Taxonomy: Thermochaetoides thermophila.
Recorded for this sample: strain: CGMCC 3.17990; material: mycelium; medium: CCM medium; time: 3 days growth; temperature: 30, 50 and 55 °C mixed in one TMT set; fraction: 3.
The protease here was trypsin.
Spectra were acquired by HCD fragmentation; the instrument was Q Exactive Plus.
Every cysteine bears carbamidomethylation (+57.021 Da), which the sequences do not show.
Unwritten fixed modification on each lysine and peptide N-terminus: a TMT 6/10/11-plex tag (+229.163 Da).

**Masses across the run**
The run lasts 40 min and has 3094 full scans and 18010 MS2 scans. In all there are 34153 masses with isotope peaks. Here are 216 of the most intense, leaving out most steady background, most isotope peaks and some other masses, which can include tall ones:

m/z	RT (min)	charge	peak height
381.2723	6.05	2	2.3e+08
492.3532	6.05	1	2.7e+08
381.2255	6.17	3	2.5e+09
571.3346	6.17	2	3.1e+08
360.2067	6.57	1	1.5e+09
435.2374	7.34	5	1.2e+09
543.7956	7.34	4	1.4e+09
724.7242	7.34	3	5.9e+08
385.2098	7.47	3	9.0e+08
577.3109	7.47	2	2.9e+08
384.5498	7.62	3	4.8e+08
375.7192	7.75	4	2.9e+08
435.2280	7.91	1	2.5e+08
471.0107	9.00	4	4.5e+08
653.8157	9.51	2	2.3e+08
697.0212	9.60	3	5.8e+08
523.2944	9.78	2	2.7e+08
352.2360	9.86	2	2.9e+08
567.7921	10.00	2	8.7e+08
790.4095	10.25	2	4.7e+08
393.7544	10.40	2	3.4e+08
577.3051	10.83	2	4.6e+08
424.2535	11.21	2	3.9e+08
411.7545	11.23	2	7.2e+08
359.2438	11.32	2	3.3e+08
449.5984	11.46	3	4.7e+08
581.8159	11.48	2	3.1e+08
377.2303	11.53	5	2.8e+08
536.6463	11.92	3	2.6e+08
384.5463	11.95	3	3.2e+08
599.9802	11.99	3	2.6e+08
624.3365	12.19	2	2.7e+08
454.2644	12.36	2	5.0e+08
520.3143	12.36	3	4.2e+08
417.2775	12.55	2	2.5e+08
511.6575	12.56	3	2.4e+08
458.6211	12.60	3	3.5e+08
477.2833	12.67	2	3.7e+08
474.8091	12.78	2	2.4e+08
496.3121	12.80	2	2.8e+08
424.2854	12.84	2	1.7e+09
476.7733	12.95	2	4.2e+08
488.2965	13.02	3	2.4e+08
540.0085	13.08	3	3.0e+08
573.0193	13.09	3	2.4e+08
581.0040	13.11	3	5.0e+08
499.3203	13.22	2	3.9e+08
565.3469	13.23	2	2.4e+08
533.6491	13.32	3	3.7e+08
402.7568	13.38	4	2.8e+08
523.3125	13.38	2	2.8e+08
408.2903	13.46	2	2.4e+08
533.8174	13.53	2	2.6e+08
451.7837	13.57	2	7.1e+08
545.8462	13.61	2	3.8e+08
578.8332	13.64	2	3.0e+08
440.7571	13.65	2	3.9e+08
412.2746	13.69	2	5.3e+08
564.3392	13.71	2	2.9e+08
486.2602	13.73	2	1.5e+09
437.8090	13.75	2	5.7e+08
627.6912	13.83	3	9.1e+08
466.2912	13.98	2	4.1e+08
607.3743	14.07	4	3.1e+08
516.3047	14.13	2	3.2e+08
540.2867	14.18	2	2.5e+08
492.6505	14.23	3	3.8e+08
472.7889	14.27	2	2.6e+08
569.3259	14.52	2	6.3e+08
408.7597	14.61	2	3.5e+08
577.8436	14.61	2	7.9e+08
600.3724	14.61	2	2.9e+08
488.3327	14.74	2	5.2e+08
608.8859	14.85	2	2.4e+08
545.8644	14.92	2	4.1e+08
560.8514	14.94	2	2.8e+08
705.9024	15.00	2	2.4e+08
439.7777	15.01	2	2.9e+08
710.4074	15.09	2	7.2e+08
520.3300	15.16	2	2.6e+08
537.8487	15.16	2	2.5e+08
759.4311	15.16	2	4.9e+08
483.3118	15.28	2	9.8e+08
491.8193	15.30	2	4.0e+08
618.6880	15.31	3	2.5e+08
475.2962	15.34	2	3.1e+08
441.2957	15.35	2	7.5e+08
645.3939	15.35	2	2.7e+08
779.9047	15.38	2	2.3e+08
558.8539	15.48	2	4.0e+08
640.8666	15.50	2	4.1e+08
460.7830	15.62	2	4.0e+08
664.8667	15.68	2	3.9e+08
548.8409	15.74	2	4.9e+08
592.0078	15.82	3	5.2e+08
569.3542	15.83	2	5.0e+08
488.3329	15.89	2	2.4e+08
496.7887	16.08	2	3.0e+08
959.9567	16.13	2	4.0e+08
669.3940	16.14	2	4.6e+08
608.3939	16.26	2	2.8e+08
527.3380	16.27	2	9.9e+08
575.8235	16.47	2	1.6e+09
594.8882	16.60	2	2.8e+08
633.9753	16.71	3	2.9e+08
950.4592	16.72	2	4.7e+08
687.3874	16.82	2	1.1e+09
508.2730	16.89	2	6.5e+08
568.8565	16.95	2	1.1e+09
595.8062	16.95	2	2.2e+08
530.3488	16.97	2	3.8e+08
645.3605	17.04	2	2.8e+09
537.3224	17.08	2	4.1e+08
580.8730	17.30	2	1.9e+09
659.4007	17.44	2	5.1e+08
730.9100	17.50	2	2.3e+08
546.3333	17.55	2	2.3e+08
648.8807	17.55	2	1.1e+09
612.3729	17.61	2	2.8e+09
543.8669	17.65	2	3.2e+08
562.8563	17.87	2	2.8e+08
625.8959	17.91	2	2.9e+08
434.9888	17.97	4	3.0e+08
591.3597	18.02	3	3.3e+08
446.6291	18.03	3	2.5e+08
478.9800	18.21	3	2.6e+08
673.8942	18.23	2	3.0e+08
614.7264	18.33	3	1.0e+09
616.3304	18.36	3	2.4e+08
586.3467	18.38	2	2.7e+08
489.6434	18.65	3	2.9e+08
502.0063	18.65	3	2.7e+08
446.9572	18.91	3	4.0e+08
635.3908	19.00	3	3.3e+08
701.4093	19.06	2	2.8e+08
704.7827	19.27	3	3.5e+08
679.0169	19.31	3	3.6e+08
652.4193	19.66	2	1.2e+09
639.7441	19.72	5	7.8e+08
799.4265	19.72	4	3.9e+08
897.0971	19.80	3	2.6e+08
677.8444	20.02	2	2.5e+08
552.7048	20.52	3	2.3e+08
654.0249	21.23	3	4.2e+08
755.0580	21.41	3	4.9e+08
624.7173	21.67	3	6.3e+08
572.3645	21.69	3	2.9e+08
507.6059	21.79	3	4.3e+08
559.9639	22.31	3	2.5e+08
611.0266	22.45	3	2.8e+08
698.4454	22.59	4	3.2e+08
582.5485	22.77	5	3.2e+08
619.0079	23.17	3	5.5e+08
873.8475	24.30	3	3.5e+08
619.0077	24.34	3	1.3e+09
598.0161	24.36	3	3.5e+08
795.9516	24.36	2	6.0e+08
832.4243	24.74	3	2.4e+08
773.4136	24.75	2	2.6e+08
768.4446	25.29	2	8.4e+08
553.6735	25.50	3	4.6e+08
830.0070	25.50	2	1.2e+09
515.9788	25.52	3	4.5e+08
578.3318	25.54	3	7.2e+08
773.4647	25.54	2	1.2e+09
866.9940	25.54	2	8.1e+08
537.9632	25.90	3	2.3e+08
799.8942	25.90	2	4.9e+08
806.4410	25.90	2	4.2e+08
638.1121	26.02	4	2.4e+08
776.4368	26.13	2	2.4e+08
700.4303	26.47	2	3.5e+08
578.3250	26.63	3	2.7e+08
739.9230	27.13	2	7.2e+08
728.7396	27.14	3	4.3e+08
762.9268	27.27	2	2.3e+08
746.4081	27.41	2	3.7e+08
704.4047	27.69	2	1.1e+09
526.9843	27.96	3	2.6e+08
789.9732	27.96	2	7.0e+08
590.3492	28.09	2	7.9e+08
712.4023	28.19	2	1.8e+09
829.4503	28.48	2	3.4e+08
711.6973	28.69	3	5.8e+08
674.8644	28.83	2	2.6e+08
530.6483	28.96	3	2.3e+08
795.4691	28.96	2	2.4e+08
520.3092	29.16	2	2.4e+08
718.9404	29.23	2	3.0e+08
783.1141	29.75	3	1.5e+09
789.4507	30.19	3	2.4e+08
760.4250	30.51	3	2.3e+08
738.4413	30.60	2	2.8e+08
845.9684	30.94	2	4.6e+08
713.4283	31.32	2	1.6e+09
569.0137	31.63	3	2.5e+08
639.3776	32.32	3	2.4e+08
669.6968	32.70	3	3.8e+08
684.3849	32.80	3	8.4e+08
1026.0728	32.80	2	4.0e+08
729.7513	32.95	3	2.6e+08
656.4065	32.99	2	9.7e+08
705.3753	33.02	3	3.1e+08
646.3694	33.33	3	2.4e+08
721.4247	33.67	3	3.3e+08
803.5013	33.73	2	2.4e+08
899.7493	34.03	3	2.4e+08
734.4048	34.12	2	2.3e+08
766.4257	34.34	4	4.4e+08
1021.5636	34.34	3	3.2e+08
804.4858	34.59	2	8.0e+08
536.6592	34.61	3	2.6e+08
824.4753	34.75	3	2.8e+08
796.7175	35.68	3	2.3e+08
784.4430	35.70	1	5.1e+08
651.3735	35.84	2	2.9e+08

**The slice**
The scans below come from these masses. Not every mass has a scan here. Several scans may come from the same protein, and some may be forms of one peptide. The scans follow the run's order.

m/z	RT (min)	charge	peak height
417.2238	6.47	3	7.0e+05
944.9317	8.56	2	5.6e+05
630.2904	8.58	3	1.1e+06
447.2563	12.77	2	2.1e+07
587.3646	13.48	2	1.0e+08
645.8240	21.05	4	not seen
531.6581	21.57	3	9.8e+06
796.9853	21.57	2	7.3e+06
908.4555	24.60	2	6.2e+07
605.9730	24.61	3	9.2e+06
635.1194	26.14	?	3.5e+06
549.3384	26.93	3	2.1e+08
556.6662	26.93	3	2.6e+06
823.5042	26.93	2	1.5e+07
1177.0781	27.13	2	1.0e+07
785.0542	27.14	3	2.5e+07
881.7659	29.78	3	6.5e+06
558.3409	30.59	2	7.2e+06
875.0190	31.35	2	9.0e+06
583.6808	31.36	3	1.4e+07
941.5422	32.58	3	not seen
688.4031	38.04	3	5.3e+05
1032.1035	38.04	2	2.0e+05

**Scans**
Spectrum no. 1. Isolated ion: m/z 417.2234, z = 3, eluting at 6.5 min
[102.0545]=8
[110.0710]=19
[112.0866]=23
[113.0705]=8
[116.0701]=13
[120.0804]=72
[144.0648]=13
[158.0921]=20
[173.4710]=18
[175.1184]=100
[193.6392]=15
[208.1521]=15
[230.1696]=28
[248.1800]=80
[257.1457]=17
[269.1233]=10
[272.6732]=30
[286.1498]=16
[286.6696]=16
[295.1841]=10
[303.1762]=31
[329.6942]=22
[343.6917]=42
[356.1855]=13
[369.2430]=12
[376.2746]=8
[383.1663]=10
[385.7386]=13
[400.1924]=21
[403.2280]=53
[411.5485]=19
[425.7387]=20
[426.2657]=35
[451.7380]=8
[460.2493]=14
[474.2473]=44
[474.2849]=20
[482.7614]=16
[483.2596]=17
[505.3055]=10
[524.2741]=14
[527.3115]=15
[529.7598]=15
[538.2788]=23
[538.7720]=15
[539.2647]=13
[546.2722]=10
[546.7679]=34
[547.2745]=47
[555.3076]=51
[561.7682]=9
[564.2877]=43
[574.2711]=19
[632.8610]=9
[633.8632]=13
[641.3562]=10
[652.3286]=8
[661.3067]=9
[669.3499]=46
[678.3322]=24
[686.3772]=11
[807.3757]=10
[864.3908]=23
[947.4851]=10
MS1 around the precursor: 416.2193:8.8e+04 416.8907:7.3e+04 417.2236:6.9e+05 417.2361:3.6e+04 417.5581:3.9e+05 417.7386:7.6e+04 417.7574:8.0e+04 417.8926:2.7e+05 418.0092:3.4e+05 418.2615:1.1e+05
Interpretation: RGENFNQR
Confidence: 0.99
Source protein: General negative regulator of transcription subunit 1 (CTHT_0042750, G0SAL9, Chaetomium thermophilum)
Assignments:
- 102.0545: imm. E
- 112.0866: imm. R-NH3
- 120.0804: imm. F
- 158.0921: y1-NH3
- 175.1184: y1
- 193.6392: b1++
- 230.1696: tag ion
- 286.1498: y2-NH3
- 286.6696: b3++
- 303.1762: y2
- 343.6917: b4++
- 400.1924: y3-NH3
- 411.5485: precursor-NH3+++
- 426.2657: b2-NH3
- 474.2473: b6++
- 529.7598: b7-NH3++
- 538.2788: b7++
- 555.3076: b3-NH3
- 564.2877: y4
- 661.3067: y5-NH3
- 669.3499: b4-NH3
- 678.3322: y5
- 686.3772: b4
- 807.3757: y6
- 864.3908: y7
- 947.4851: b6

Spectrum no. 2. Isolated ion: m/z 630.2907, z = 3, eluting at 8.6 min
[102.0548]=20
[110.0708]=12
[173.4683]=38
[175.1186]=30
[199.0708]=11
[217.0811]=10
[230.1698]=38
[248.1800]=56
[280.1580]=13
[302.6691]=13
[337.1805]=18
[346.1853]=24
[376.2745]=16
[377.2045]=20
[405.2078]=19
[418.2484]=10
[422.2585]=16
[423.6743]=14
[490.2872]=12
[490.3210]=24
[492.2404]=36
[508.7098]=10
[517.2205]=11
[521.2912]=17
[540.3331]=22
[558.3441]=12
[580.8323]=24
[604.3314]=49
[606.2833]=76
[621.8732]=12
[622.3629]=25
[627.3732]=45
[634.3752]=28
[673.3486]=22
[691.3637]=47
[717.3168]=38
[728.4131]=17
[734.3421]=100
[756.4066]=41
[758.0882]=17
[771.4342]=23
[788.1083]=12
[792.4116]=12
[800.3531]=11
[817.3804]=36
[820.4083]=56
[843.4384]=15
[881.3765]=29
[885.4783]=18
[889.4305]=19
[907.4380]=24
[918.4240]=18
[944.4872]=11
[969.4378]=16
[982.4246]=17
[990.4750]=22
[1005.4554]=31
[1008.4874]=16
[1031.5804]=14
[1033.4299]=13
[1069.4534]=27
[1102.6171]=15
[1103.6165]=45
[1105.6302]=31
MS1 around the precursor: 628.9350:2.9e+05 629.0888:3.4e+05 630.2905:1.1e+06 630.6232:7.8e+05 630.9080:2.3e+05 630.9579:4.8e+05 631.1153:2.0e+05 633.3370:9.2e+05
Interpretation: M[Oxidation]LNSESTM[Oxidation]QNSTER
Confidence: 0.99
Source protein: General negative regulator of transcription subunit 1 (CTHT_0042750, G0SAL9, Chaetomium thermophilum)
Assignments:
- 102.0548: imm. E
- 175.1186: y1
- 199.0708: internal SE-H2O
- 217.0811: internal SE
- 230.1698: tag ion
- 377.2045: b1
- 405.2078: y3
- 490.2872: b2
- 492.2404: y4
- 540.3331: b3-CH4SO
- 604.3314: b3
- 606.2833: y5
- 673.3486: b4-H2O
- 691.3637: b4
- 717.3168: y6-NH3
- 734.3421: y6
- 756.4066: b5-CH4SO
- 792.4116: a5
- 817.3804: y7-CH4SO
- 820.4083: b5
- 843.4384: b6-CH4SO
- 881.3765: y7
- 889.4305: b6-H2O
- 907.4380: b6
- 918.4240: y8-CH4SO
- 944.4872: b7-CH4SO
- 982.4246: y8
- 990.4750: b7-H2O
- 1005.4554: y9-CH4SO
- 1008.4874: b7
- 1069.4534: y9

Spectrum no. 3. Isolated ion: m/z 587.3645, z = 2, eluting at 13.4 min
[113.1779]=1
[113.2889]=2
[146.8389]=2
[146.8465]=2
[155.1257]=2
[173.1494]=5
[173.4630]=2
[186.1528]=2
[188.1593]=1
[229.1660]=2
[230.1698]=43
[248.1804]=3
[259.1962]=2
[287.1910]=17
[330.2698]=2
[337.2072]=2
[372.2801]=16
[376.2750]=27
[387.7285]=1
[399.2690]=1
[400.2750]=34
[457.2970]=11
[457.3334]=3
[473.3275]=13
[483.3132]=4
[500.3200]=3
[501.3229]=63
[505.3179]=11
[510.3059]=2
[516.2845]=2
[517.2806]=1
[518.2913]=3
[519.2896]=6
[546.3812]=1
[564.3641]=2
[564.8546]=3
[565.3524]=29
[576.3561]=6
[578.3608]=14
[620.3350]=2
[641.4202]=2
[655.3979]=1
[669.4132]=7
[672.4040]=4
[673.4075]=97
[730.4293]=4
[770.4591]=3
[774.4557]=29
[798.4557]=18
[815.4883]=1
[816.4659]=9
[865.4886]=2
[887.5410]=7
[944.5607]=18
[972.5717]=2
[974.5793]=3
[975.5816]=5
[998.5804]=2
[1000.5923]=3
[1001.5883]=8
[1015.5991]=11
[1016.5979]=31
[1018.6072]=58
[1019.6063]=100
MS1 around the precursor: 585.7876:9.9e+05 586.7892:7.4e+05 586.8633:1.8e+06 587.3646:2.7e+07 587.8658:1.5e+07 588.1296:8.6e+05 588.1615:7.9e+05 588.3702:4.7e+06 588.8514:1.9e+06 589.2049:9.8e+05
Interpretation: GLTPAEK
Confidence: 0.99
Source protein: Ribokinase (CTHT_0030580, G0S3T6, Chaetomium thermophilum)
Assignments:
- 230.1698: tag ion
- 259.1962: a1
- 287.1910: b1
- 337.2072: y4++
- 372.2801: a2
- 376.2750: y1
- 387.7285: y5++
- 400.2750: b2
- 473.3275: a3
- 483.3132: b3-H2O
- 501.3229: b3
- 505.3179: y2
- 576.3561: y3
- 578.3608: precursor-H2O++
- 641.4202: a5
- 655.3979: y4-H2O
- 669.4132: b5
- 673.4075: y4
- 770.4591: a6
- 774.4557: y5
- 798.4557: b6
- 887.5410: y6

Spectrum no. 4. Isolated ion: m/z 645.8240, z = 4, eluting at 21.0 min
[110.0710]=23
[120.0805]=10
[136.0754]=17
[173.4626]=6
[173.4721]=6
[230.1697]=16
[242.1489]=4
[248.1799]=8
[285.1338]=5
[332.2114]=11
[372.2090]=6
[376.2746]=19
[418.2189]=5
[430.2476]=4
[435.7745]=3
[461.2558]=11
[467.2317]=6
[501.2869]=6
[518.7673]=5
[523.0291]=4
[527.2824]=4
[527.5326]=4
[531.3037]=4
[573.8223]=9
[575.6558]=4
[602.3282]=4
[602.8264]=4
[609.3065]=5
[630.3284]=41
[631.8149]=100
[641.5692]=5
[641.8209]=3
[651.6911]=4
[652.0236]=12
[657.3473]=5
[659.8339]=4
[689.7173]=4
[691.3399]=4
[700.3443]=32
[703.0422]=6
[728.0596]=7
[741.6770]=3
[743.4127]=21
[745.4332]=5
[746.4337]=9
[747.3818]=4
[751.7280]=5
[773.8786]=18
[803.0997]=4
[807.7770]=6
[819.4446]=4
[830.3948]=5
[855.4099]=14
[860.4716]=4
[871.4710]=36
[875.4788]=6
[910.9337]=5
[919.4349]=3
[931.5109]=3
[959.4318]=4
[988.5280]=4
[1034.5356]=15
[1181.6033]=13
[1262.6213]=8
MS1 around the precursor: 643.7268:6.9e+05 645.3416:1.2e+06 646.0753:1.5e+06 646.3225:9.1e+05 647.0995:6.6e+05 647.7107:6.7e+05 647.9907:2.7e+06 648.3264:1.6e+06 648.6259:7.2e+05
Interpretation: AEAELQYFHPEDEEMRK
Confidence: 0.99
Source protein: Protein BCP1 (CTHT_0034510, G0S6D3, Chaetomium thermophilum)
Assignments:
- 110.0710: imm. H
- 120.0805: imm. F
- 136.0754: imm. Y
- 230.1697: tag ion
- 242.1489: internal LQ
- 285.1338: internal FH
- 332.2114: y3++
- 376.2746: y1
- 430.2476: b2
- 461.2558: y5++
- 467.2317: y9+++
- 501.2869: b3
- 518.7673: y6++
- 630.3284: b4
- 631.8149: y8++
- 641.5692: precursor-NH3++++
- 641.8209: precursor-NH3++++ iso1
- 659.8339: b9++
- 691.3399: y9-H2O++
- 700.3443: y9++
- 743.4127: b5
- 773.8786: y10++
- 830.3948: b12++
- 855.4099: y11++
- 871.4710: b6
- 910.9337: y12-NH3++
- 919.4349: y12++
- 959.4318: b14++
- 1034.5356: b7
- 1181.6033: b8
- 1262.6213: y8

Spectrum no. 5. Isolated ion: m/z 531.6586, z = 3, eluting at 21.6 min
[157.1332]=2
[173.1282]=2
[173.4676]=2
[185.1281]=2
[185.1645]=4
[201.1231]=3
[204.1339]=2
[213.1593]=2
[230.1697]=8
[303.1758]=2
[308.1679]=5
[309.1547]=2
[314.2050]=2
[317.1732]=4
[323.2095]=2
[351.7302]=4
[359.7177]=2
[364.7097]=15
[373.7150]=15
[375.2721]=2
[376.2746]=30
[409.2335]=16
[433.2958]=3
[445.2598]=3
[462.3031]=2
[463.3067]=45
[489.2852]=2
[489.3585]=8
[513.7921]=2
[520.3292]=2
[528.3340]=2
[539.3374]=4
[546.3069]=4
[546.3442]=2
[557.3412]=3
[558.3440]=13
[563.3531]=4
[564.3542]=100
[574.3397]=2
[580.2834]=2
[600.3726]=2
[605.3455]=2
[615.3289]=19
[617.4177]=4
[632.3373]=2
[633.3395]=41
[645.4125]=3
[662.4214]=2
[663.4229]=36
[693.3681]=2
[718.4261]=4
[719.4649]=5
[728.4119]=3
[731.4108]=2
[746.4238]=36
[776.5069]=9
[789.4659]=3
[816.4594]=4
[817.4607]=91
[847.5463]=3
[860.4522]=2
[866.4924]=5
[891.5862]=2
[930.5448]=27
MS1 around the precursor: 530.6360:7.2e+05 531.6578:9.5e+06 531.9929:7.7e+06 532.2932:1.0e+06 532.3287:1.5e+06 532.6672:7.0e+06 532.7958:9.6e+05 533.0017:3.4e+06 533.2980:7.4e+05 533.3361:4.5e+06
Interpretation: STAGSLALVTSK
Confidence: 0.99
Source protein: General negative regulator of transcription subunit 1 (CTHT_0042750, G0SAL9, Chaetomium thermophilum)
Assignments:
- 157.1332: internal LA-CO
- 173.1282: internal SL-CO
- 185.1281: internal LA
- 185.1645: internal LV-CO
- 201.1231: internal SL
- 213.1593: internal LV
- 230.1697: tag ion
- 314.2050: internal LVT
- 323.2095: y4-H2O++
- 376.2746: y1
- 463.3067: y2
- 489.2852: b3
- 546.3069: b4
- 546.3442: y3-H2O
- 564.3542: y3
- 605.3455: a5
- 615.3289: b5-H2O
- 633.3395: b5
- 645.4125: y4-H2O
- 663.4229: y4
- 718.4261: a6
- 728.4119: b6-H2O
- 746.4238: b6
- 776.5069: y5
- 789.4659: a7
- 817.4607: b7
- 847.5463: y6
- 930.5448: b8

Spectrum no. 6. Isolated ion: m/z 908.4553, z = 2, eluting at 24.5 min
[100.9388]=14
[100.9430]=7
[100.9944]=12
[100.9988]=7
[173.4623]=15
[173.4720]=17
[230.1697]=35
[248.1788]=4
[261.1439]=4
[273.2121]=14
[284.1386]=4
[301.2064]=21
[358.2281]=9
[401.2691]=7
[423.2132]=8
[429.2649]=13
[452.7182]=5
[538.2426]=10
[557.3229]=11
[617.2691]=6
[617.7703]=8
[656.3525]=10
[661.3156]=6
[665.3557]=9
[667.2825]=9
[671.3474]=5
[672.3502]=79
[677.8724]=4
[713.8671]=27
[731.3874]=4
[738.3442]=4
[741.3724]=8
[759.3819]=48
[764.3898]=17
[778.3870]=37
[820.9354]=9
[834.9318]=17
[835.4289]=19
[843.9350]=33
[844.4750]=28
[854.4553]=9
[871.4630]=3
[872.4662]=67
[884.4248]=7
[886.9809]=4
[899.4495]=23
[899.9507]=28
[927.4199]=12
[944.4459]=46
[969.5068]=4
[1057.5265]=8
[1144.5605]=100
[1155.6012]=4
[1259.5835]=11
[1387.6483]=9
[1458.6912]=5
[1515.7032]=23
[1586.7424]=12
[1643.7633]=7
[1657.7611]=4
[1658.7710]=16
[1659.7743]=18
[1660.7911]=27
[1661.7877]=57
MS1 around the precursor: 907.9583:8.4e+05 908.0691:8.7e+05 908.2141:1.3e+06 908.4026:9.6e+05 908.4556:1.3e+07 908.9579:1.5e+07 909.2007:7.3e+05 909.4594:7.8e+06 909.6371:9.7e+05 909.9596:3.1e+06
Interpretation: AGAQDSIPWRDELE
Confidence: 0.99
Source protein: Ribokinase (CTHT_0030580, G0S3T6, Chaetomium thermophilum)
Assignments:
- 230.1697: tag ion
- 261.1439: y2
- 273.2121: a1
- 284.1386: internal PW
- 301.2064: b1
- 358.2281: b2
- 401.2691: a3
- 429.2649: b3
- 557.3229: b4
- 656.3525: b10++
- 661.3156: y5
- 672.3502: b5
- 713.8671: b11++
- 731.3874: a6
- 741.3724: b6-H2O
- 759.3819: b6
- 778.3870: b12++
- 834.9318: b13++
- 835.4289: b13++ iso1
- 844.4750: a7
- 854.4553: b7-H2O
- 872.4662: b7
- 899.4495: precursor-H2O++
- 899.9507: precursor-NH3++
- 927.4199: y7-NH3
- 944.4459: y7
- 1057.5265: y8
- 1144.5605: y9
- 1155.6012: b9
- 1259.5835: y10
- 1387.6483: y11
- 1458.6912: y12
- 1515.7032: y13

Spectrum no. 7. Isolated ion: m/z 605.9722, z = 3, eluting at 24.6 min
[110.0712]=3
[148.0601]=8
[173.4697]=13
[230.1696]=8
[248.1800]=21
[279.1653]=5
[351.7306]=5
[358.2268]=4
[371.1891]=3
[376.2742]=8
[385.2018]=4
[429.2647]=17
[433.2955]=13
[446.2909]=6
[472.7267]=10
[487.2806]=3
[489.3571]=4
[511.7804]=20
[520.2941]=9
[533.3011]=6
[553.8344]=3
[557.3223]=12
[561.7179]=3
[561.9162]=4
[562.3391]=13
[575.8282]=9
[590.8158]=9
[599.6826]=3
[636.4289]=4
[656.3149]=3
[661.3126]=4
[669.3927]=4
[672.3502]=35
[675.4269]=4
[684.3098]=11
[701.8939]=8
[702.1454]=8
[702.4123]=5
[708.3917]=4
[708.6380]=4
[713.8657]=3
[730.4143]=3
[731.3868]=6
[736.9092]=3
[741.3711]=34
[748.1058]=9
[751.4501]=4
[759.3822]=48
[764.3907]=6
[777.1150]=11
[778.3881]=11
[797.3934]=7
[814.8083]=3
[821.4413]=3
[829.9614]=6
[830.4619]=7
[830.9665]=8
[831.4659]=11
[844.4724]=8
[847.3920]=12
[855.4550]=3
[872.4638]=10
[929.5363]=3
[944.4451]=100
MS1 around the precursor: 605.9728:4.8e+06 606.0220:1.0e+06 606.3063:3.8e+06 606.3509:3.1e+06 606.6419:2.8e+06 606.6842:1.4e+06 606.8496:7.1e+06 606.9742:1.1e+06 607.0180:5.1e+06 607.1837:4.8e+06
The same neutral mass as scan 6, at another charge and at about the same time. Recurring here: that scan's b4, b5, b6, b7, b11++, b12++, y5 and y7.
Interpretation: AGAQDSIPWRDELE
Confidence: 0.99
Source protein: Ribokinase (CTHT_0030580, G0S3T6, Chaetomium thermophilum)
Assignments:
- 148.0601: y1
- 230.1696: tag ion
- 358.2268: b2
- 429.2647: b3
- 472.7267: y7++
- 557.3223: b4
- 661.3126: y5
- 672.3502: b5
- 684.3098: internal PWRDE
- 713.8657: b11++
- 731.3868: a6
- 741.3711: b6-H2O
- 759.3822: b6
- 778.3881: b12++
- 797.3934: internal PWRDEL
- 844.4724: a7
- 847.3920: y6
- 872.4638: b7
- 944.4451: y7

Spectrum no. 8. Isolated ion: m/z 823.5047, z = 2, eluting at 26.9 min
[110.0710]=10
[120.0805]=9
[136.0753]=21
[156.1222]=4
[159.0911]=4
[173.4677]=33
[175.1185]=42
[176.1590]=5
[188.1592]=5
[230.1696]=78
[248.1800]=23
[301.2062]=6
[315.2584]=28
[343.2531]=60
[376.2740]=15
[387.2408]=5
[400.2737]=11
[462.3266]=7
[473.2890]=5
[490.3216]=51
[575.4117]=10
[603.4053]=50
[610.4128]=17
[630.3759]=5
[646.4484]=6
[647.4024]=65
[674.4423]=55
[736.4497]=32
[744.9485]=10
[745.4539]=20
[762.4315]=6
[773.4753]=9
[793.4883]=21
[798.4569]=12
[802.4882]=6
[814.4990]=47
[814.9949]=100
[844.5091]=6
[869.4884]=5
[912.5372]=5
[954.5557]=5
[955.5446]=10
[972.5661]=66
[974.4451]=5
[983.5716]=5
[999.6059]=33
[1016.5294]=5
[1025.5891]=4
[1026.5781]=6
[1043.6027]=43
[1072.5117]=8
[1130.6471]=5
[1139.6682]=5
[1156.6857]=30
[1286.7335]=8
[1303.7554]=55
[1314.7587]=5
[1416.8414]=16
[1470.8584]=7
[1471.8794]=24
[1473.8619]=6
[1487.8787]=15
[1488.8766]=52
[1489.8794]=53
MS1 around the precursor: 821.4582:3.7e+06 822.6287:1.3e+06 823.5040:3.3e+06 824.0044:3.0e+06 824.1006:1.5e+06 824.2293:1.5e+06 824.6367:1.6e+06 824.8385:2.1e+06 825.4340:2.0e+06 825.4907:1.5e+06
Interpretation: LFLAPLDKDR
Confidence: 0.99
Source protein: Methyltransferase-like protein (CTHT_0004390, G0RZV9, Chaetomium thermophilum)
Assignments:
- 120.0805: imm. F
- 175.1185: y1
- 230.1696: tag ion
- 315.2584: a1
- 343.2531: b1
- 462.3266: a2
- 473.2890: internal DK
- 490.3216: b2
- 575.4117: a3
- 603.4053: b3
- 630.3759: y3-NH3
- 646.4484: a4
- 647.4024: y3
- 674.4423: b4
- 736.4497: b9++
- 762.4315: y4
- 798.4569: internal PLDKD
- 814.4990: precursor-H2O++
- 814.9949: precursor-NH3++
- 954.5557: y6-H2O
- 955.5446: y6-NH3
- 972.5661: y6
- 999.6059: b7
- 1025.5891: y7-H2O
- 1026.5781: y7-NH3
- 1043.6027: y7
- 1139.6682: y8-NH3
- 1156.6857: y8
- 1286.7335: y9-NH3
- 1303.7554: y9
- 1471.8794: b9

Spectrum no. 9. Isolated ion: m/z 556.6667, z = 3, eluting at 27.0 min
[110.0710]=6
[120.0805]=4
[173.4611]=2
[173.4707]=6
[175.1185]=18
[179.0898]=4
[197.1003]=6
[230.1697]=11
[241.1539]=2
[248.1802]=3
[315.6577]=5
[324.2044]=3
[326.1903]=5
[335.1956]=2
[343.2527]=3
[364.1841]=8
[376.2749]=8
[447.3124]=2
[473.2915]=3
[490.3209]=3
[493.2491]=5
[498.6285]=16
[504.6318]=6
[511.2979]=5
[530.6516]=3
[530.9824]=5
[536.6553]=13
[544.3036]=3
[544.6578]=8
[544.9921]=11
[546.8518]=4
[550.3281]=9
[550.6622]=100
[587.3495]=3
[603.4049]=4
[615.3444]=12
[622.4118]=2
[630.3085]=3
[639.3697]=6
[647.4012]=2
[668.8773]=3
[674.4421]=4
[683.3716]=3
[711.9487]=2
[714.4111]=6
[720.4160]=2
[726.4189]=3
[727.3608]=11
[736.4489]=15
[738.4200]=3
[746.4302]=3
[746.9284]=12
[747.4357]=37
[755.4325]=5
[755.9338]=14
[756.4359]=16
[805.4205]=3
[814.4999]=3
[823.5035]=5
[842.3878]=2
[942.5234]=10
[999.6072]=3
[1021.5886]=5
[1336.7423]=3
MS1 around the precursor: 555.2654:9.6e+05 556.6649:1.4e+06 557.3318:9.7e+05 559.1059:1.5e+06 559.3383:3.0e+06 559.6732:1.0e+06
Compared with scan 8, this peptide measures about 21.98 Da heavier. Recurring here: that scan's b1, b2, b3, b4, y1 and y3. Shifted by that mass, divided by the ion's charge: that scan's b7 to 1021.5886, b9++ to 747.4357.
Interpretation: LFLAPLDKDR and a sodium ion in place of a proton (+21.982 Da), position not fixed by the fragments
Confidence: 0.90
Source protein: Methyltransferase-like protein (CTHT_0004390, G0RZV9, Chaetomium thermophilum)
Assignments:
- 120.0805: imm. F
- 175.1185: y1
- 230.1697: tag ion
- 324.2044: y3++
- 343.2527: b1
- 490.3209: b2
- 550.6622: precursor-H2O+++
- 603.4049: b3
- 647.4012: y3
- 674.4421: b4
- 747.4357: b9++
- 1021.5886: b7

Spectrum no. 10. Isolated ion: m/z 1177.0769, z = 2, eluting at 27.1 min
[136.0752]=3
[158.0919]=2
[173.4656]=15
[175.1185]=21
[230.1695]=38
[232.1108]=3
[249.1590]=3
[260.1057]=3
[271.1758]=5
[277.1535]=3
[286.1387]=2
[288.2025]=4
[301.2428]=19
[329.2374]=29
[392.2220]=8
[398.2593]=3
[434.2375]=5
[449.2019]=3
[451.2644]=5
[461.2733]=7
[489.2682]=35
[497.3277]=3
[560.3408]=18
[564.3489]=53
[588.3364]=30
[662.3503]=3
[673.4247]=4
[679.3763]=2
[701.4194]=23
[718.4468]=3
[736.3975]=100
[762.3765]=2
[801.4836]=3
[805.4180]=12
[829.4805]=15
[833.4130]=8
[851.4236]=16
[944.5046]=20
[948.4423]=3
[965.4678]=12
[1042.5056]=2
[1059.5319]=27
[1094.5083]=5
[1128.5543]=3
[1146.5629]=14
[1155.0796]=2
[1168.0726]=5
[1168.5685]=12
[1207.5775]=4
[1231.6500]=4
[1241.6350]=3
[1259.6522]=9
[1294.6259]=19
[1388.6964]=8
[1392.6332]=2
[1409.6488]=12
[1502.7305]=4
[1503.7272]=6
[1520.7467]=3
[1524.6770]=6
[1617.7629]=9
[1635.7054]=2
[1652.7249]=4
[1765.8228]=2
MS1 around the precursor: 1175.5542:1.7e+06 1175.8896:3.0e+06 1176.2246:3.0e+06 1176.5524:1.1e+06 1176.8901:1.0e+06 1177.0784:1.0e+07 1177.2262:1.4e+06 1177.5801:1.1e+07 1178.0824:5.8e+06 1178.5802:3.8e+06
Interpretation: VCVLQDDSIENN[Deamidated]GDLYIR
Confidence: 0.99
Source protein: Putative transcriptional repressor protein (CTHT_0070220, G0SHJ3, Chaetomium thermophilum)
Assignments:
- 136.0752: imm. Y
- 158.0919: y1-NH3
- 175.1185: y1
- 230.1695: tag ion
- 232.1108: internal CV-CO
- 249.1590: internal LY-CO
- 260.1057: internal CV
- 271.1758: y2-NH3
- 277.1535: internal LY
- 286.1387: internal GDL
- 288.2025: y2
- 301.2428: a1
- 329.2374: b1
- 434.2375: y3-NH3
- 449.2019: internal GDLY
- 451.2644: y3
- 461.2733: a2
- 489.2682: b2
- 560.3408: a3
- 564.3489: y4
- 588.3364: b3
- 662.3503: y5-NH3
- 673.4247: a4
- 679.3763: y5
- 701.4194: b4
- 736.3975: y6
- 801.4836: a5
- 829.4805: b5
- 833.4130: y7-H2O
- 851.4236: y7
- 944.5046: b6
- 948.4423: y8-NH3
- 965.4678: y8
- 1042.5056: b7-NH3
- 1059.5319: b7
- 1094.5083: y9
- 1128.5543: b8-H2O
- 1146.5629: b8
- 1168.0726: precursor-H2O++
- 1168.5685: precursor-NH3++
- 1231.6500: a9
- 1241.6350: b9-H2O
- 1259.6522: b9
- 1294.6259: y11
- 1388.6964: b10
- 1392.6332: y12-NH3
- 1409.6488: y12
- 1502.7305: b11
- 1503.7272: b11 iso1
- 1524.6770: y13
- 1617.7629: b12
- 1635.7054: y14-NH3
- 1652.7249: y14
- 1765.8228: y15

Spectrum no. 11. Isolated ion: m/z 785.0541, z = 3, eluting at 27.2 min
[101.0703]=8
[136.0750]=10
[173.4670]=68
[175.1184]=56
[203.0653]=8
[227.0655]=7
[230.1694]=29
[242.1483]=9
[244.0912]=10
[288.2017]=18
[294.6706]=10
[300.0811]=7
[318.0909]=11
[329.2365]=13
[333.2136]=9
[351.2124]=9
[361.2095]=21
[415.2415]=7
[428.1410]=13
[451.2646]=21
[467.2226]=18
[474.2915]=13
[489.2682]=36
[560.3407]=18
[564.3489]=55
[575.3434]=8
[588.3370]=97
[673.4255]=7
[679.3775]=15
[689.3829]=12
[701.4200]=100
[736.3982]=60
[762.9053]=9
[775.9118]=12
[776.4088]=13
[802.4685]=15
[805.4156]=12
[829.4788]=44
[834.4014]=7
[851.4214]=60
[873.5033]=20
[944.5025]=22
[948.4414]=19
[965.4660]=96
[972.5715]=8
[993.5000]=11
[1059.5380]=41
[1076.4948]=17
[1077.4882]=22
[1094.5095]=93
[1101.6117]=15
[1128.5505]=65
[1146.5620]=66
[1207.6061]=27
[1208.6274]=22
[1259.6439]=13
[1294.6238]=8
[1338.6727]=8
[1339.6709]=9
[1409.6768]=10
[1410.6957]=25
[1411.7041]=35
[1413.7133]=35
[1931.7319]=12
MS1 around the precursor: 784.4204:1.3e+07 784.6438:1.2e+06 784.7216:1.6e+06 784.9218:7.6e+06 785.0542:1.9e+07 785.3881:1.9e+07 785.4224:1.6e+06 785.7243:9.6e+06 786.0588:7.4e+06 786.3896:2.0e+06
Same neutral mass as scan 10, at another charge and at about the same time. Shared peaks include scan 10's y3, y4, y5, y6, y7, y8, y9 and y11.
Interpretation: VCVLQDDSIENN[Deamidated]GDLYIR
Confidence: 0.99
Source protein: Putative transcriptional repressor protein (CTHT_0070220, G0SHJ3, Chaetomium thermophilum)
Assignments:
- 101.0703: imm. Q
- 136.0750: imm. Y
- 175.1184: y1
- 203.0653: internal DS
- 230.1694: tag ion
- 242.1483: internal LQ
- 244.0912: internal QD
- 288.2017: y2
- 300.0811: internal DDS-H2O
- 318.0909: internal DDS
- 329.2365: b1
- 451.2646: y3
- 489.2682: b2
- 560.3407: a3
- 564.3489: y4
- 588.3370: b3
- 673.4255: a4
- 679.3775: y5
- 701.4200: b4
- 736.3982: y6
- 829.4788: b5
- 834.4014: y7-NH3
- 851.4214: y7
- 944.5025: b6
- 948.4414: y8-NH3
- 965.4660: y8
- 1059.5380: b7
- 1076.4948: y9-H2O
- 1077.4882: y9-NH3
- 1094.5095: y9
- 1128.5505: b8-H2O
- 1146.5620: b8
- 1259.6439: b9
- 1294.6238: y11

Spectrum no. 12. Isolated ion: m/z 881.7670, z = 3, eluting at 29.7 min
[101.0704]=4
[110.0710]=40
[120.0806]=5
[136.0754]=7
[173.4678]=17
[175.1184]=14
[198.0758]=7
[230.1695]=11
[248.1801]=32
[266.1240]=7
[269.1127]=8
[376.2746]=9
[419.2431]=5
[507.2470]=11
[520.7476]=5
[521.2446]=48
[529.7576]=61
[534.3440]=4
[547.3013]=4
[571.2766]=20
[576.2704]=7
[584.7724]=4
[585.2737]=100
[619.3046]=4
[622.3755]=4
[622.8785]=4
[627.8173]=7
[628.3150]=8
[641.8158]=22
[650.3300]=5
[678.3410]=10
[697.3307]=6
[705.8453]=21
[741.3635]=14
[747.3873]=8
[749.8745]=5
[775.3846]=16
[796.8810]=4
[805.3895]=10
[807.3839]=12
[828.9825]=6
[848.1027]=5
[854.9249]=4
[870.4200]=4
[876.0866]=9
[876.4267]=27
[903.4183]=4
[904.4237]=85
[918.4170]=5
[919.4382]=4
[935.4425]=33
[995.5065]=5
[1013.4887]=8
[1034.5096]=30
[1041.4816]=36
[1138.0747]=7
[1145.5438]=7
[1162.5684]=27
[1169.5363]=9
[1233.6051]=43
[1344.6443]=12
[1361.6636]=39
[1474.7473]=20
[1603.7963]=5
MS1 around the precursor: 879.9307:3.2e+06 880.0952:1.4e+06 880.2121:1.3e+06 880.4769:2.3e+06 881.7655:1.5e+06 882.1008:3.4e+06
Interpretation: Q[Ammonia-loss]TEGFEHQIQAQVQEMQMIR
Confidence: 0.70
Source protein: Putative transcriptional repressor protein (CTHT_0070220, G0SHJ3, Chaetomium thermophilum), if the peptide is right
Assignments:
- 101.0704: imm. Q
- 110.0710: imm. H
- 120.0806: imm. F
- 175.1184: y1
- 230.1695: tag ion
- 266.1240: internal HQ
- 419.2431: y3
- 521.2446: b7++
- 547.3013: y4
- 576.2704: b8-H2O++
- 585.2737: b8++
- 628.3150: b4
- 641.8158: b9++
- 678.3410: y5
- 697.3307: b10-NH3++
- 705.8453: b10++
- 741.3635: b11++
- 747.3873: a5
- 775.3846: b5
- 796.8810: b12-NH3++
- 805.3895: b12++
- 807.3839: y6
- 854.9249: b13++
- 876.0866: precursor-NH3+++
- 876.4267: a6
- 904.4237: b6
- 918.4170: y7-NH3
- 935.4425: y7
- 1013.4887: a7
- 1034.5096: y8
- 1041.4816: b7
- 1145.5438: y9-NH3
- 1162.5684: y9
- 1169.5363: b8
- 1233.6051: y10
- 1344.6443: y11-NH3
- 1361.6636: y11
- 1474.7473: y12

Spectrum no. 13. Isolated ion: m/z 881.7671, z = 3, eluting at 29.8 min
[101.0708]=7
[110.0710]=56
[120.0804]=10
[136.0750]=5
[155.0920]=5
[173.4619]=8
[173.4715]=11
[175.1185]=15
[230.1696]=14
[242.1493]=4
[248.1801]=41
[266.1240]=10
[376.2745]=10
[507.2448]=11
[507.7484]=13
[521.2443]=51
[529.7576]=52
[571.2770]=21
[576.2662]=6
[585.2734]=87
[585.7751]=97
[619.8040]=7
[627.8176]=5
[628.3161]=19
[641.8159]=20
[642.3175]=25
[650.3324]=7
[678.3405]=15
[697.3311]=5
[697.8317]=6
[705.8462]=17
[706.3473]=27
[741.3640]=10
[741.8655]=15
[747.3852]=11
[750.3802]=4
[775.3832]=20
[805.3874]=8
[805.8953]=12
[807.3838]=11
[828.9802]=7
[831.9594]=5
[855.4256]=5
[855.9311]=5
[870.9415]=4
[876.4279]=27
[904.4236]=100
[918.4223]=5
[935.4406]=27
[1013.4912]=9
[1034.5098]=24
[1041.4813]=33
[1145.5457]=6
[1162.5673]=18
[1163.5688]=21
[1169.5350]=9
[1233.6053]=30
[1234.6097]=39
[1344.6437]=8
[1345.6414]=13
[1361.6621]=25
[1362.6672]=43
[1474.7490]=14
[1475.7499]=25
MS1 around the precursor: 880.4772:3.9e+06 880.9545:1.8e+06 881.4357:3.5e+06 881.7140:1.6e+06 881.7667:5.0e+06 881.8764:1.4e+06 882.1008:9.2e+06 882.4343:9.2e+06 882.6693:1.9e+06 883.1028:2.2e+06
Interpretation: Q[Ammonia-loss]TEGFEHQIQAQVQEMQMIR
Confidence: 0.70
Source protein: Putative transcriptional repressor protein (CTHT_0070220, G0SHJ3, Chaetomium thermophilum), if the peptide is right
Assignments:
- 101.0708: imm. Q
- 110.0710: imm. H
- 120.0804: imm. F
- 175.1185: y1
- 230.1696: tag ion
- 242.1493: internal QI
- 266.1240: internal HQ
- 521.2443: b7++
- 576.2662: b8-H2O++
- 585.2734: b8++
- 585.7751: b8++ iso1
- 628.3161: b4
- 641.8159: b9++
- 642.3175: b9++ iso1
- 678.3405: y5
- 697.3311: b10-NH3++
- 697.8317: b10-NH3++ iso1
- 705.8462: b10++
- 706.3473: b10++ iso1
- 741.3640: b11++
- 741.8655: b11++ iso1
- 747.3852: a5
- 775.3832: b5
- 805.3874: b12++
- 805.8953: b12++ iso1
- 807.3838: y6
- 876.4279: a6
- 904.4236: b6
- 918.4223: y7-NH3
- 935.4406: y7
- 1013.4912: a7
- 1034.5098: y8
- 1041.4813: b7
- 1145.5457: y9-NH3
- 1162.5673: y9
- 1163.5688: y9 iso1
- 1169.5350: b8
- 1233.6053: y10
- 1234.6097: y10 iso1
- 1344.6437: y11-NH3
- 1345.6414: y11-NH3 iso1
- 1361.6621: y11
- 1474.7490: y12
- 1475.7499: y12 iso1

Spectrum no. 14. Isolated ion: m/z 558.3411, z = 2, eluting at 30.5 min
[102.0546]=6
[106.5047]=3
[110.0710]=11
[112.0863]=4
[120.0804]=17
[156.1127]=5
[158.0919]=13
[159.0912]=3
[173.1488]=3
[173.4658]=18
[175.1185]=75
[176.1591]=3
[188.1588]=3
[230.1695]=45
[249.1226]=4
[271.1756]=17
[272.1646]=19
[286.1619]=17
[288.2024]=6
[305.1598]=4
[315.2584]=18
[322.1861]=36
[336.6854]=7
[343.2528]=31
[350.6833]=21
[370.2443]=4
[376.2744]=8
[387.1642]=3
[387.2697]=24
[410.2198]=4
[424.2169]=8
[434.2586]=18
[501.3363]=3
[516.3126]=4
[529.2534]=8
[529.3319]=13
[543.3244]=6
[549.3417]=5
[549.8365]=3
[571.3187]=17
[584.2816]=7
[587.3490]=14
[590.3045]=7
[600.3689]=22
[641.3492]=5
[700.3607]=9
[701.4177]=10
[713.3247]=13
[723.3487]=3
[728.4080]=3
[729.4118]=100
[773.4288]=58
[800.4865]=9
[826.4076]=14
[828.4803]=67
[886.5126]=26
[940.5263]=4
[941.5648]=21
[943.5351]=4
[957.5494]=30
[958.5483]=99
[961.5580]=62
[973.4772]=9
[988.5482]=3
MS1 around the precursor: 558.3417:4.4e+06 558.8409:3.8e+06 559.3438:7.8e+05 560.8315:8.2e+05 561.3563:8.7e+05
Interpretation: LWAEVLR
Confidence: 0.99
Source protein: General negative regulator of transcription subunit 1 (CTHT_0042750, G0SAL9, Chaetomium thermophilum)
Assignments:
- 102.0546: imm. E
- 112.0863: imm. R-NH3
- 158.0919: y1-NH3
- 159.0912: imm. W
- 175.1185: y1
- 230.1695: tag ion
- 271.1756: y2-NH3
- 288.2024: y2
- 315.2584: a1
- 343.2528: b1
- 370.2443: y3-NH3
- 387.1642: internal WAE
- 387.2697: y3
- 501.3363: a2
- 516.3126: y4
- 529.3319: b2
- 587.3490: y5
- 600.3689: b3
- 701.4177: a4
- 729.4118: b4
- 773.4288: y6
- 800.4865: a5
- 828.4803: b5
- 941.5648: b6

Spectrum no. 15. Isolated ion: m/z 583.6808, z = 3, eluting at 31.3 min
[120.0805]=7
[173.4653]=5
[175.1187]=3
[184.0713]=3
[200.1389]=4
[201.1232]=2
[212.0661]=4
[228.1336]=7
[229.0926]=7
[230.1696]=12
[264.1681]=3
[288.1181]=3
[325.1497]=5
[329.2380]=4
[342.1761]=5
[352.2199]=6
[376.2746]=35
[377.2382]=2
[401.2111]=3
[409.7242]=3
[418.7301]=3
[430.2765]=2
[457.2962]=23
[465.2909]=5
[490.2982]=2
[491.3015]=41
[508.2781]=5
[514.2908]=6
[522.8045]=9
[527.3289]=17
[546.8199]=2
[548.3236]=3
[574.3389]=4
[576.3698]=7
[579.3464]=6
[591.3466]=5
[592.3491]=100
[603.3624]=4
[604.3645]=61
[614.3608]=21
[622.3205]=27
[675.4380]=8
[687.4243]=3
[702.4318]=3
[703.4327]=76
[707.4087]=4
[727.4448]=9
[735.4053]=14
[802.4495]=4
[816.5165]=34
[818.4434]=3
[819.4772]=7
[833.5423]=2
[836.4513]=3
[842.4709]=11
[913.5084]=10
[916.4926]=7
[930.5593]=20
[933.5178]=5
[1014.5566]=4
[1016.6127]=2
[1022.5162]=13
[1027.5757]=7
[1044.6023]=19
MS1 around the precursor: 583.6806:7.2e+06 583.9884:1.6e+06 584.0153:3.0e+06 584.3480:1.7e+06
Interpretation: VQFVLNNLTDK
Confidence: 0.99
Source protein: General negative regulator of transcription subunit 1 (CTHT_0042750, G0SAL9, Chaetomium thermophilum)
Assignments:
- 120.0805: imm. F
- 200.1389: internal LN-CO
- 228.1336: internal LN
- 229.0926: internal NN
- 230.1696: tag ion
- 329.2380: b1
- 342.1761: internal LNN
- 376.2746: y1
- 457.2962: b2
- 491.3015: y2
- 574.3389: y3-H2O
- 576.3698: a3
- 592.3491: y3
- 604.3645: b3
- 675.4380: a4
- 687.4243: y4-H2O
- 703.4327: b4
- 802.4495: y5-NH3
- 816.5165: b5
- 819.4772: y5
- 916.4926: y6-NH3
- 930.5593: b6
- 933.5178: y6
- 1016.6127: a7
- 1027.5757: b7-NH3
- 1044.6023: b7
Probable co-eluting peptide: FMNITADISPAAIR (3+, m/z 583.66): y1 175.1187, y4 430.2765, b2 508.2781, y5 527.3289, y6 614.3608, b3 622.3205, y7 727.4448, b4 735.4053, b5 836.4513, y8 842.4709, y9 913.5084, y10 1014.5566, b7 1022.5162

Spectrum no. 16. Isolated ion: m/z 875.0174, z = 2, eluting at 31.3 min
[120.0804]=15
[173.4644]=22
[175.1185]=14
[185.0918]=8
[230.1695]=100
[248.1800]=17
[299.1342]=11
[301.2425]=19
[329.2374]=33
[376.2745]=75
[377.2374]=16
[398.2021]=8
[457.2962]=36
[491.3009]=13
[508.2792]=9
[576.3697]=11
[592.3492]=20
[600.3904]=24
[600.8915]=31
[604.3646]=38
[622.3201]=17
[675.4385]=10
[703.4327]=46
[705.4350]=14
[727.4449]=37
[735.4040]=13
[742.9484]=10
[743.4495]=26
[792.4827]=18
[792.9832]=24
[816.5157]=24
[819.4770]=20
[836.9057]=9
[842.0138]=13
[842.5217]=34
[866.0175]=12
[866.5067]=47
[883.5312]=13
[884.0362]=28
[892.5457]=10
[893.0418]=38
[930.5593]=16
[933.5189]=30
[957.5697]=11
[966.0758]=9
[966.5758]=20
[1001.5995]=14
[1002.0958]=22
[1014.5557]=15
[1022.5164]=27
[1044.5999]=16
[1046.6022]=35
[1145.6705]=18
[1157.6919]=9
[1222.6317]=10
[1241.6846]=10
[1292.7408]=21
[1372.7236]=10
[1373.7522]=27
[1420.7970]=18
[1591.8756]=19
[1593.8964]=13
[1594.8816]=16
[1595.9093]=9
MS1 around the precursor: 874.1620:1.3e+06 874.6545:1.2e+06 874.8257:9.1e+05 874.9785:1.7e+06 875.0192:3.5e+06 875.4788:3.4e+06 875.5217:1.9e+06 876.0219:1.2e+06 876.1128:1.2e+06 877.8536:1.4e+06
Same neutral mass as scan 15, in a different charge state and at about the same time. Shared peaks include scan 15's b5, b6, b7, y1, y2, y3, y5 and y6.
Interpretation: VQFVLNNLTDK
Confidence: 0.99
Source protein: General negative regulator of transcription subunit 1 (CTHT_0042750, G0SAL9, Chaetomium thermophilum)
Assignments:
- 120.0804: imm. F
- 230.1695: tag ion
- 301.2425: a1
- 329.2374: b1
- 376.2745: y1
- 457.2962: b2
- 491.3009: y2
- 576.3697: a3
- 592.3492: y3
- 604.3646: b3
- 675.4385: a4
- 703.4327: b4
- 705.4350: y4
- 816.5157: b5
- 819.4770: y5
- 866.0175: precursor-H2O++
- 866.5067: precursor-NH3++
- 930.5593: b6
- 933.5189: y6
- 1044.5999: b7
- 1046.6022: y7
- 1145.6705: y8
- 1157.6919: b8
- 1292.7408: y9
- 1373.7522: b10
- 1420.7970: y10

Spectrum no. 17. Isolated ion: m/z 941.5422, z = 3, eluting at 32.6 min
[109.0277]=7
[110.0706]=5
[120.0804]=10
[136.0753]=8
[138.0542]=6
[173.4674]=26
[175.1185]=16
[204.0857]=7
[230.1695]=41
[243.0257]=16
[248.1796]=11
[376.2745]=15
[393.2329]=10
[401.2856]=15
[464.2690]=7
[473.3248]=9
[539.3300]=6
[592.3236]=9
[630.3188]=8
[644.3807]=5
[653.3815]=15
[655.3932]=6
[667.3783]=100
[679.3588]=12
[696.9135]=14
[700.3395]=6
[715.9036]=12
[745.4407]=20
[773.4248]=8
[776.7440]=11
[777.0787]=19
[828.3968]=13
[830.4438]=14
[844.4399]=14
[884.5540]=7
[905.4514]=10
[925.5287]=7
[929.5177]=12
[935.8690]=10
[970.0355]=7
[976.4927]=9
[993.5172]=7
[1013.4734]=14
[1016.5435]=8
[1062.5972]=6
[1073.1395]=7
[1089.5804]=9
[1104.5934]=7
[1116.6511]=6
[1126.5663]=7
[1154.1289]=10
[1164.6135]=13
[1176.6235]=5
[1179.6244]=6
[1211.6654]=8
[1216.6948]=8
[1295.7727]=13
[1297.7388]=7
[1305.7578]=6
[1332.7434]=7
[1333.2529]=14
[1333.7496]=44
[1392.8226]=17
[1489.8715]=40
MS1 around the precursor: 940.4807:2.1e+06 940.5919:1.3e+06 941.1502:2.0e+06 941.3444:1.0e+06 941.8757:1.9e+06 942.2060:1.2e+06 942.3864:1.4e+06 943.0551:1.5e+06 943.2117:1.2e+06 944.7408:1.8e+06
Interpretation: YAQSPEAKPPPSQVLAALDLIR
Confidence: 0.99
Source protein: General negative regulator of transcription subunit 1 (CTHT_0042750, G0SAL9, Chaetomium thermophilum)
Assignments:
- 136.0753: imm. Y
- 175.1185: y1
- 230.1695: tag ion
- 393.2329: b1
- 401.2856: y3
- 464.2690: b2
- 592.3236: b3
- 655.3932: internal PEAK
- 667.3783: b8++
- 679.3588: b4
- 696.9135: y13++
- 715.9036: b9++
- 745.4407: y14++
- 884.5540: y8
- 905.4514: b6
- 935.8690: precursor-NH3+++
- 970.0355: b14++
- 976.4927: b7
- 1211.6654: b19++
- 1295.7727: y12
- 1305.7578: a8
- 1333.7496: b8
- 1392.8226: y13
- 1489.8715: y14

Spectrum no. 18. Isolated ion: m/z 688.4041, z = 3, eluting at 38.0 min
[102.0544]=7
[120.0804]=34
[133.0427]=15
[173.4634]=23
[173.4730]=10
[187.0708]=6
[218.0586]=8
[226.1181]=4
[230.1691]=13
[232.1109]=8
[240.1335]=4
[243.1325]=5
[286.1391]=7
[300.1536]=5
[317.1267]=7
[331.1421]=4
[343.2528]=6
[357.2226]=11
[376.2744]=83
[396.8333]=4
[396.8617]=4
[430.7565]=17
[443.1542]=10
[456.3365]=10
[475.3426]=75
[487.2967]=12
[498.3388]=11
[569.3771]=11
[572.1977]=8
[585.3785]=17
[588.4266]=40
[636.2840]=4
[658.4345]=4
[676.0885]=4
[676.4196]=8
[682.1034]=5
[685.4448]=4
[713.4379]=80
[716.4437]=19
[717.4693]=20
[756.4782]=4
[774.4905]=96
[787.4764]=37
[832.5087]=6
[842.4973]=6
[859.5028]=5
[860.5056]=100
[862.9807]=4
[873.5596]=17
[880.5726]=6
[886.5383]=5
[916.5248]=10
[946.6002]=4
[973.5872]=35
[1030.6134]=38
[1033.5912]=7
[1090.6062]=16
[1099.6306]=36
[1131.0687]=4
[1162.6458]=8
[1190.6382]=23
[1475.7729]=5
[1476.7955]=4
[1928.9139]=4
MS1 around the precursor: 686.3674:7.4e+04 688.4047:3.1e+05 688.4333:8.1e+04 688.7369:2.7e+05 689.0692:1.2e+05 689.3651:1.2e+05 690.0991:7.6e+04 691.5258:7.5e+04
Interpretation: LLEQFLGCVGELVK
Confidence: 0.99
Source protein: General negative regulator of transcription subunit 1 (CTHT_0042750, G0SAL9, Chaetomium thermophilum)
Assignments:
- 102.0544: imm. E
- 120.0804: imm. F
- 133.0427: imm. C(cam)
- 187.0708: internal GE
- 218.0586: internal GC
- 230.1691: tag ion
- 243.1325: internal LE
- 286.1391: internal VGE
- 300.1536: internal GEL
- 317.1267: internal GCV
- 331.1421: internal LGC
- 343.2528: b1
- 376.2744: y1
- 456.3365: b2
- 475.3426: y2
- 585.3785: b3
- 588.4266: y3
- 685.4448: a4
- 713.4379: b4
- 717.4693: y4
- 756.4782: y5-H2O
- 774.4905: y5
- 832.5087: a5
- 842.4973: b5-H2O
- 860.5056: b5
- 873.5596: y6
- 973.5872: b6
- 1030.6134: b7
- 1033.5912: y7
- 1090.6062: y8
- 1162.6458: a8
- 1190.6382: b8
- 1475.7729: b11

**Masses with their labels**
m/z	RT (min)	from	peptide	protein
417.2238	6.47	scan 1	RGENFNQR	General negative regulator of transcription subunit 1 (G0SAL9)
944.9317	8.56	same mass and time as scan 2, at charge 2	M[Oxidation]LNSESTM[Oxidation]QNSTER	General negative regulator of transcription subunit 1 (G0SAL9)
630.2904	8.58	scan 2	M[Oxidation]LNSESTM[Oxidation]QNSTER	General negative regulator of transcription subunit 1 (G0SAL9)
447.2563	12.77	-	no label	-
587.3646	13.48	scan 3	GLTPAEK	Ribokinase (G0S3T6)
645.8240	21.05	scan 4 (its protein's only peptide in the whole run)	AEAELQYFHPEDEEMRK	Protein BCP1 (G0S6D3) (rests on one peptide)
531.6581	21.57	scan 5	STAGSLALVTSK	General negative regulator of transcription subunit 1 (G0SAL9)
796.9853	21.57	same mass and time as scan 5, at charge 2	STAGSLALVTSK	General negative regulator of transcription subunit 1 (G0SAL9)
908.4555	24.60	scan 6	AGAQDSIPWRDELE	Ribokinase (G0S3T6)
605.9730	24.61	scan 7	AGAQDSIPWRDELE	Ribokinase (G0S3T6)
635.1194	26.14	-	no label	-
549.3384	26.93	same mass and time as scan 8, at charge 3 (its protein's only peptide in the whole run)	LFLAPLDKDR	Methyltransferase-like protein (G0RZV9) (rests on one peptide)
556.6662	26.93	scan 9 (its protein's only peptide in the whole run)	LFLAPLDKDR with a sodium ion in place of a proton (+21.982 Da); the site is not settled	Methyltransferase-like protein (G0RZV9) (rests on one peptide)
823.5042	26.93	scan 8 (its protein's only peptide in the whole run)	LFLAPLDKDR	Methyltransferase-like protein (G0RZV9) (rests on one peptide)
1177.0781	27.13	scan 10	VCVLQDDSIENN[Deamidated]GDLYIR	Putative transcriptional repressor protein (G0SHJ3)
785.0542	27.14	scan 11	VCVLQDDSIENN[Deamidated]GDLYIR	Putative transcriptional repressor protein (G0SHJ3)
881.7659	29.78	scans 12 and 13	Q[Ammonia-loss]TEGFEHQIQAQVQEMQMIR (uncertain)	Putative transcriptional repressor protein (G0SHJ3), if the peptide is right
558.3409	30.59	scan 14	LWAEVLR	General negative regulator of transcription subunit 1 (G0SAL9)
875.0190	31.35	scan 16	VQFVLNNLTDK	General negative regulator of transcription subunit 1 (G0SAL9)
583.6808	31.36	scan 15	VQFVLNNLTDK	General negative regulator of transcription subunit 1 (G0SAL9)
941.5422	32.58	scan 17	YAQSPEAKPPPSQVLAALDLIR	General negative regulator of transcription subunit 1 (G0SAL9)
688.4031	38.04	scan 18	LLEQFLGCVGELVK	General negative regulator of transcription subunit 1 (G0SAL9)
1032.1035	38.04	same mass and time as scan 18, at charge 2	LLEQFLGCVGELVK	General negative regulator of transcription subunit 1 (G0SAL9)

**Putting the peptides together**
- Scans 1, 2, 5, 14, 15, 16, 17 and 18: 7 peptides of General negative regulator of transcription subunit 1 (CTHT_0042750, G0SAL9, Chaetomium thermophilum). These scans cover residues 256-277, 932-942, 994-1000, 1009-1022, 1257-1268, 1802-1809 and 1888-1901 of its 2193 residues.
- Scans 3, 6 and 7: 2 peptides of Ribokinase (CTHT_0030580, G0S3T6, Chaetomium thermophilum). These scans cover residues 262-268 and 317-330 of its 330 residues.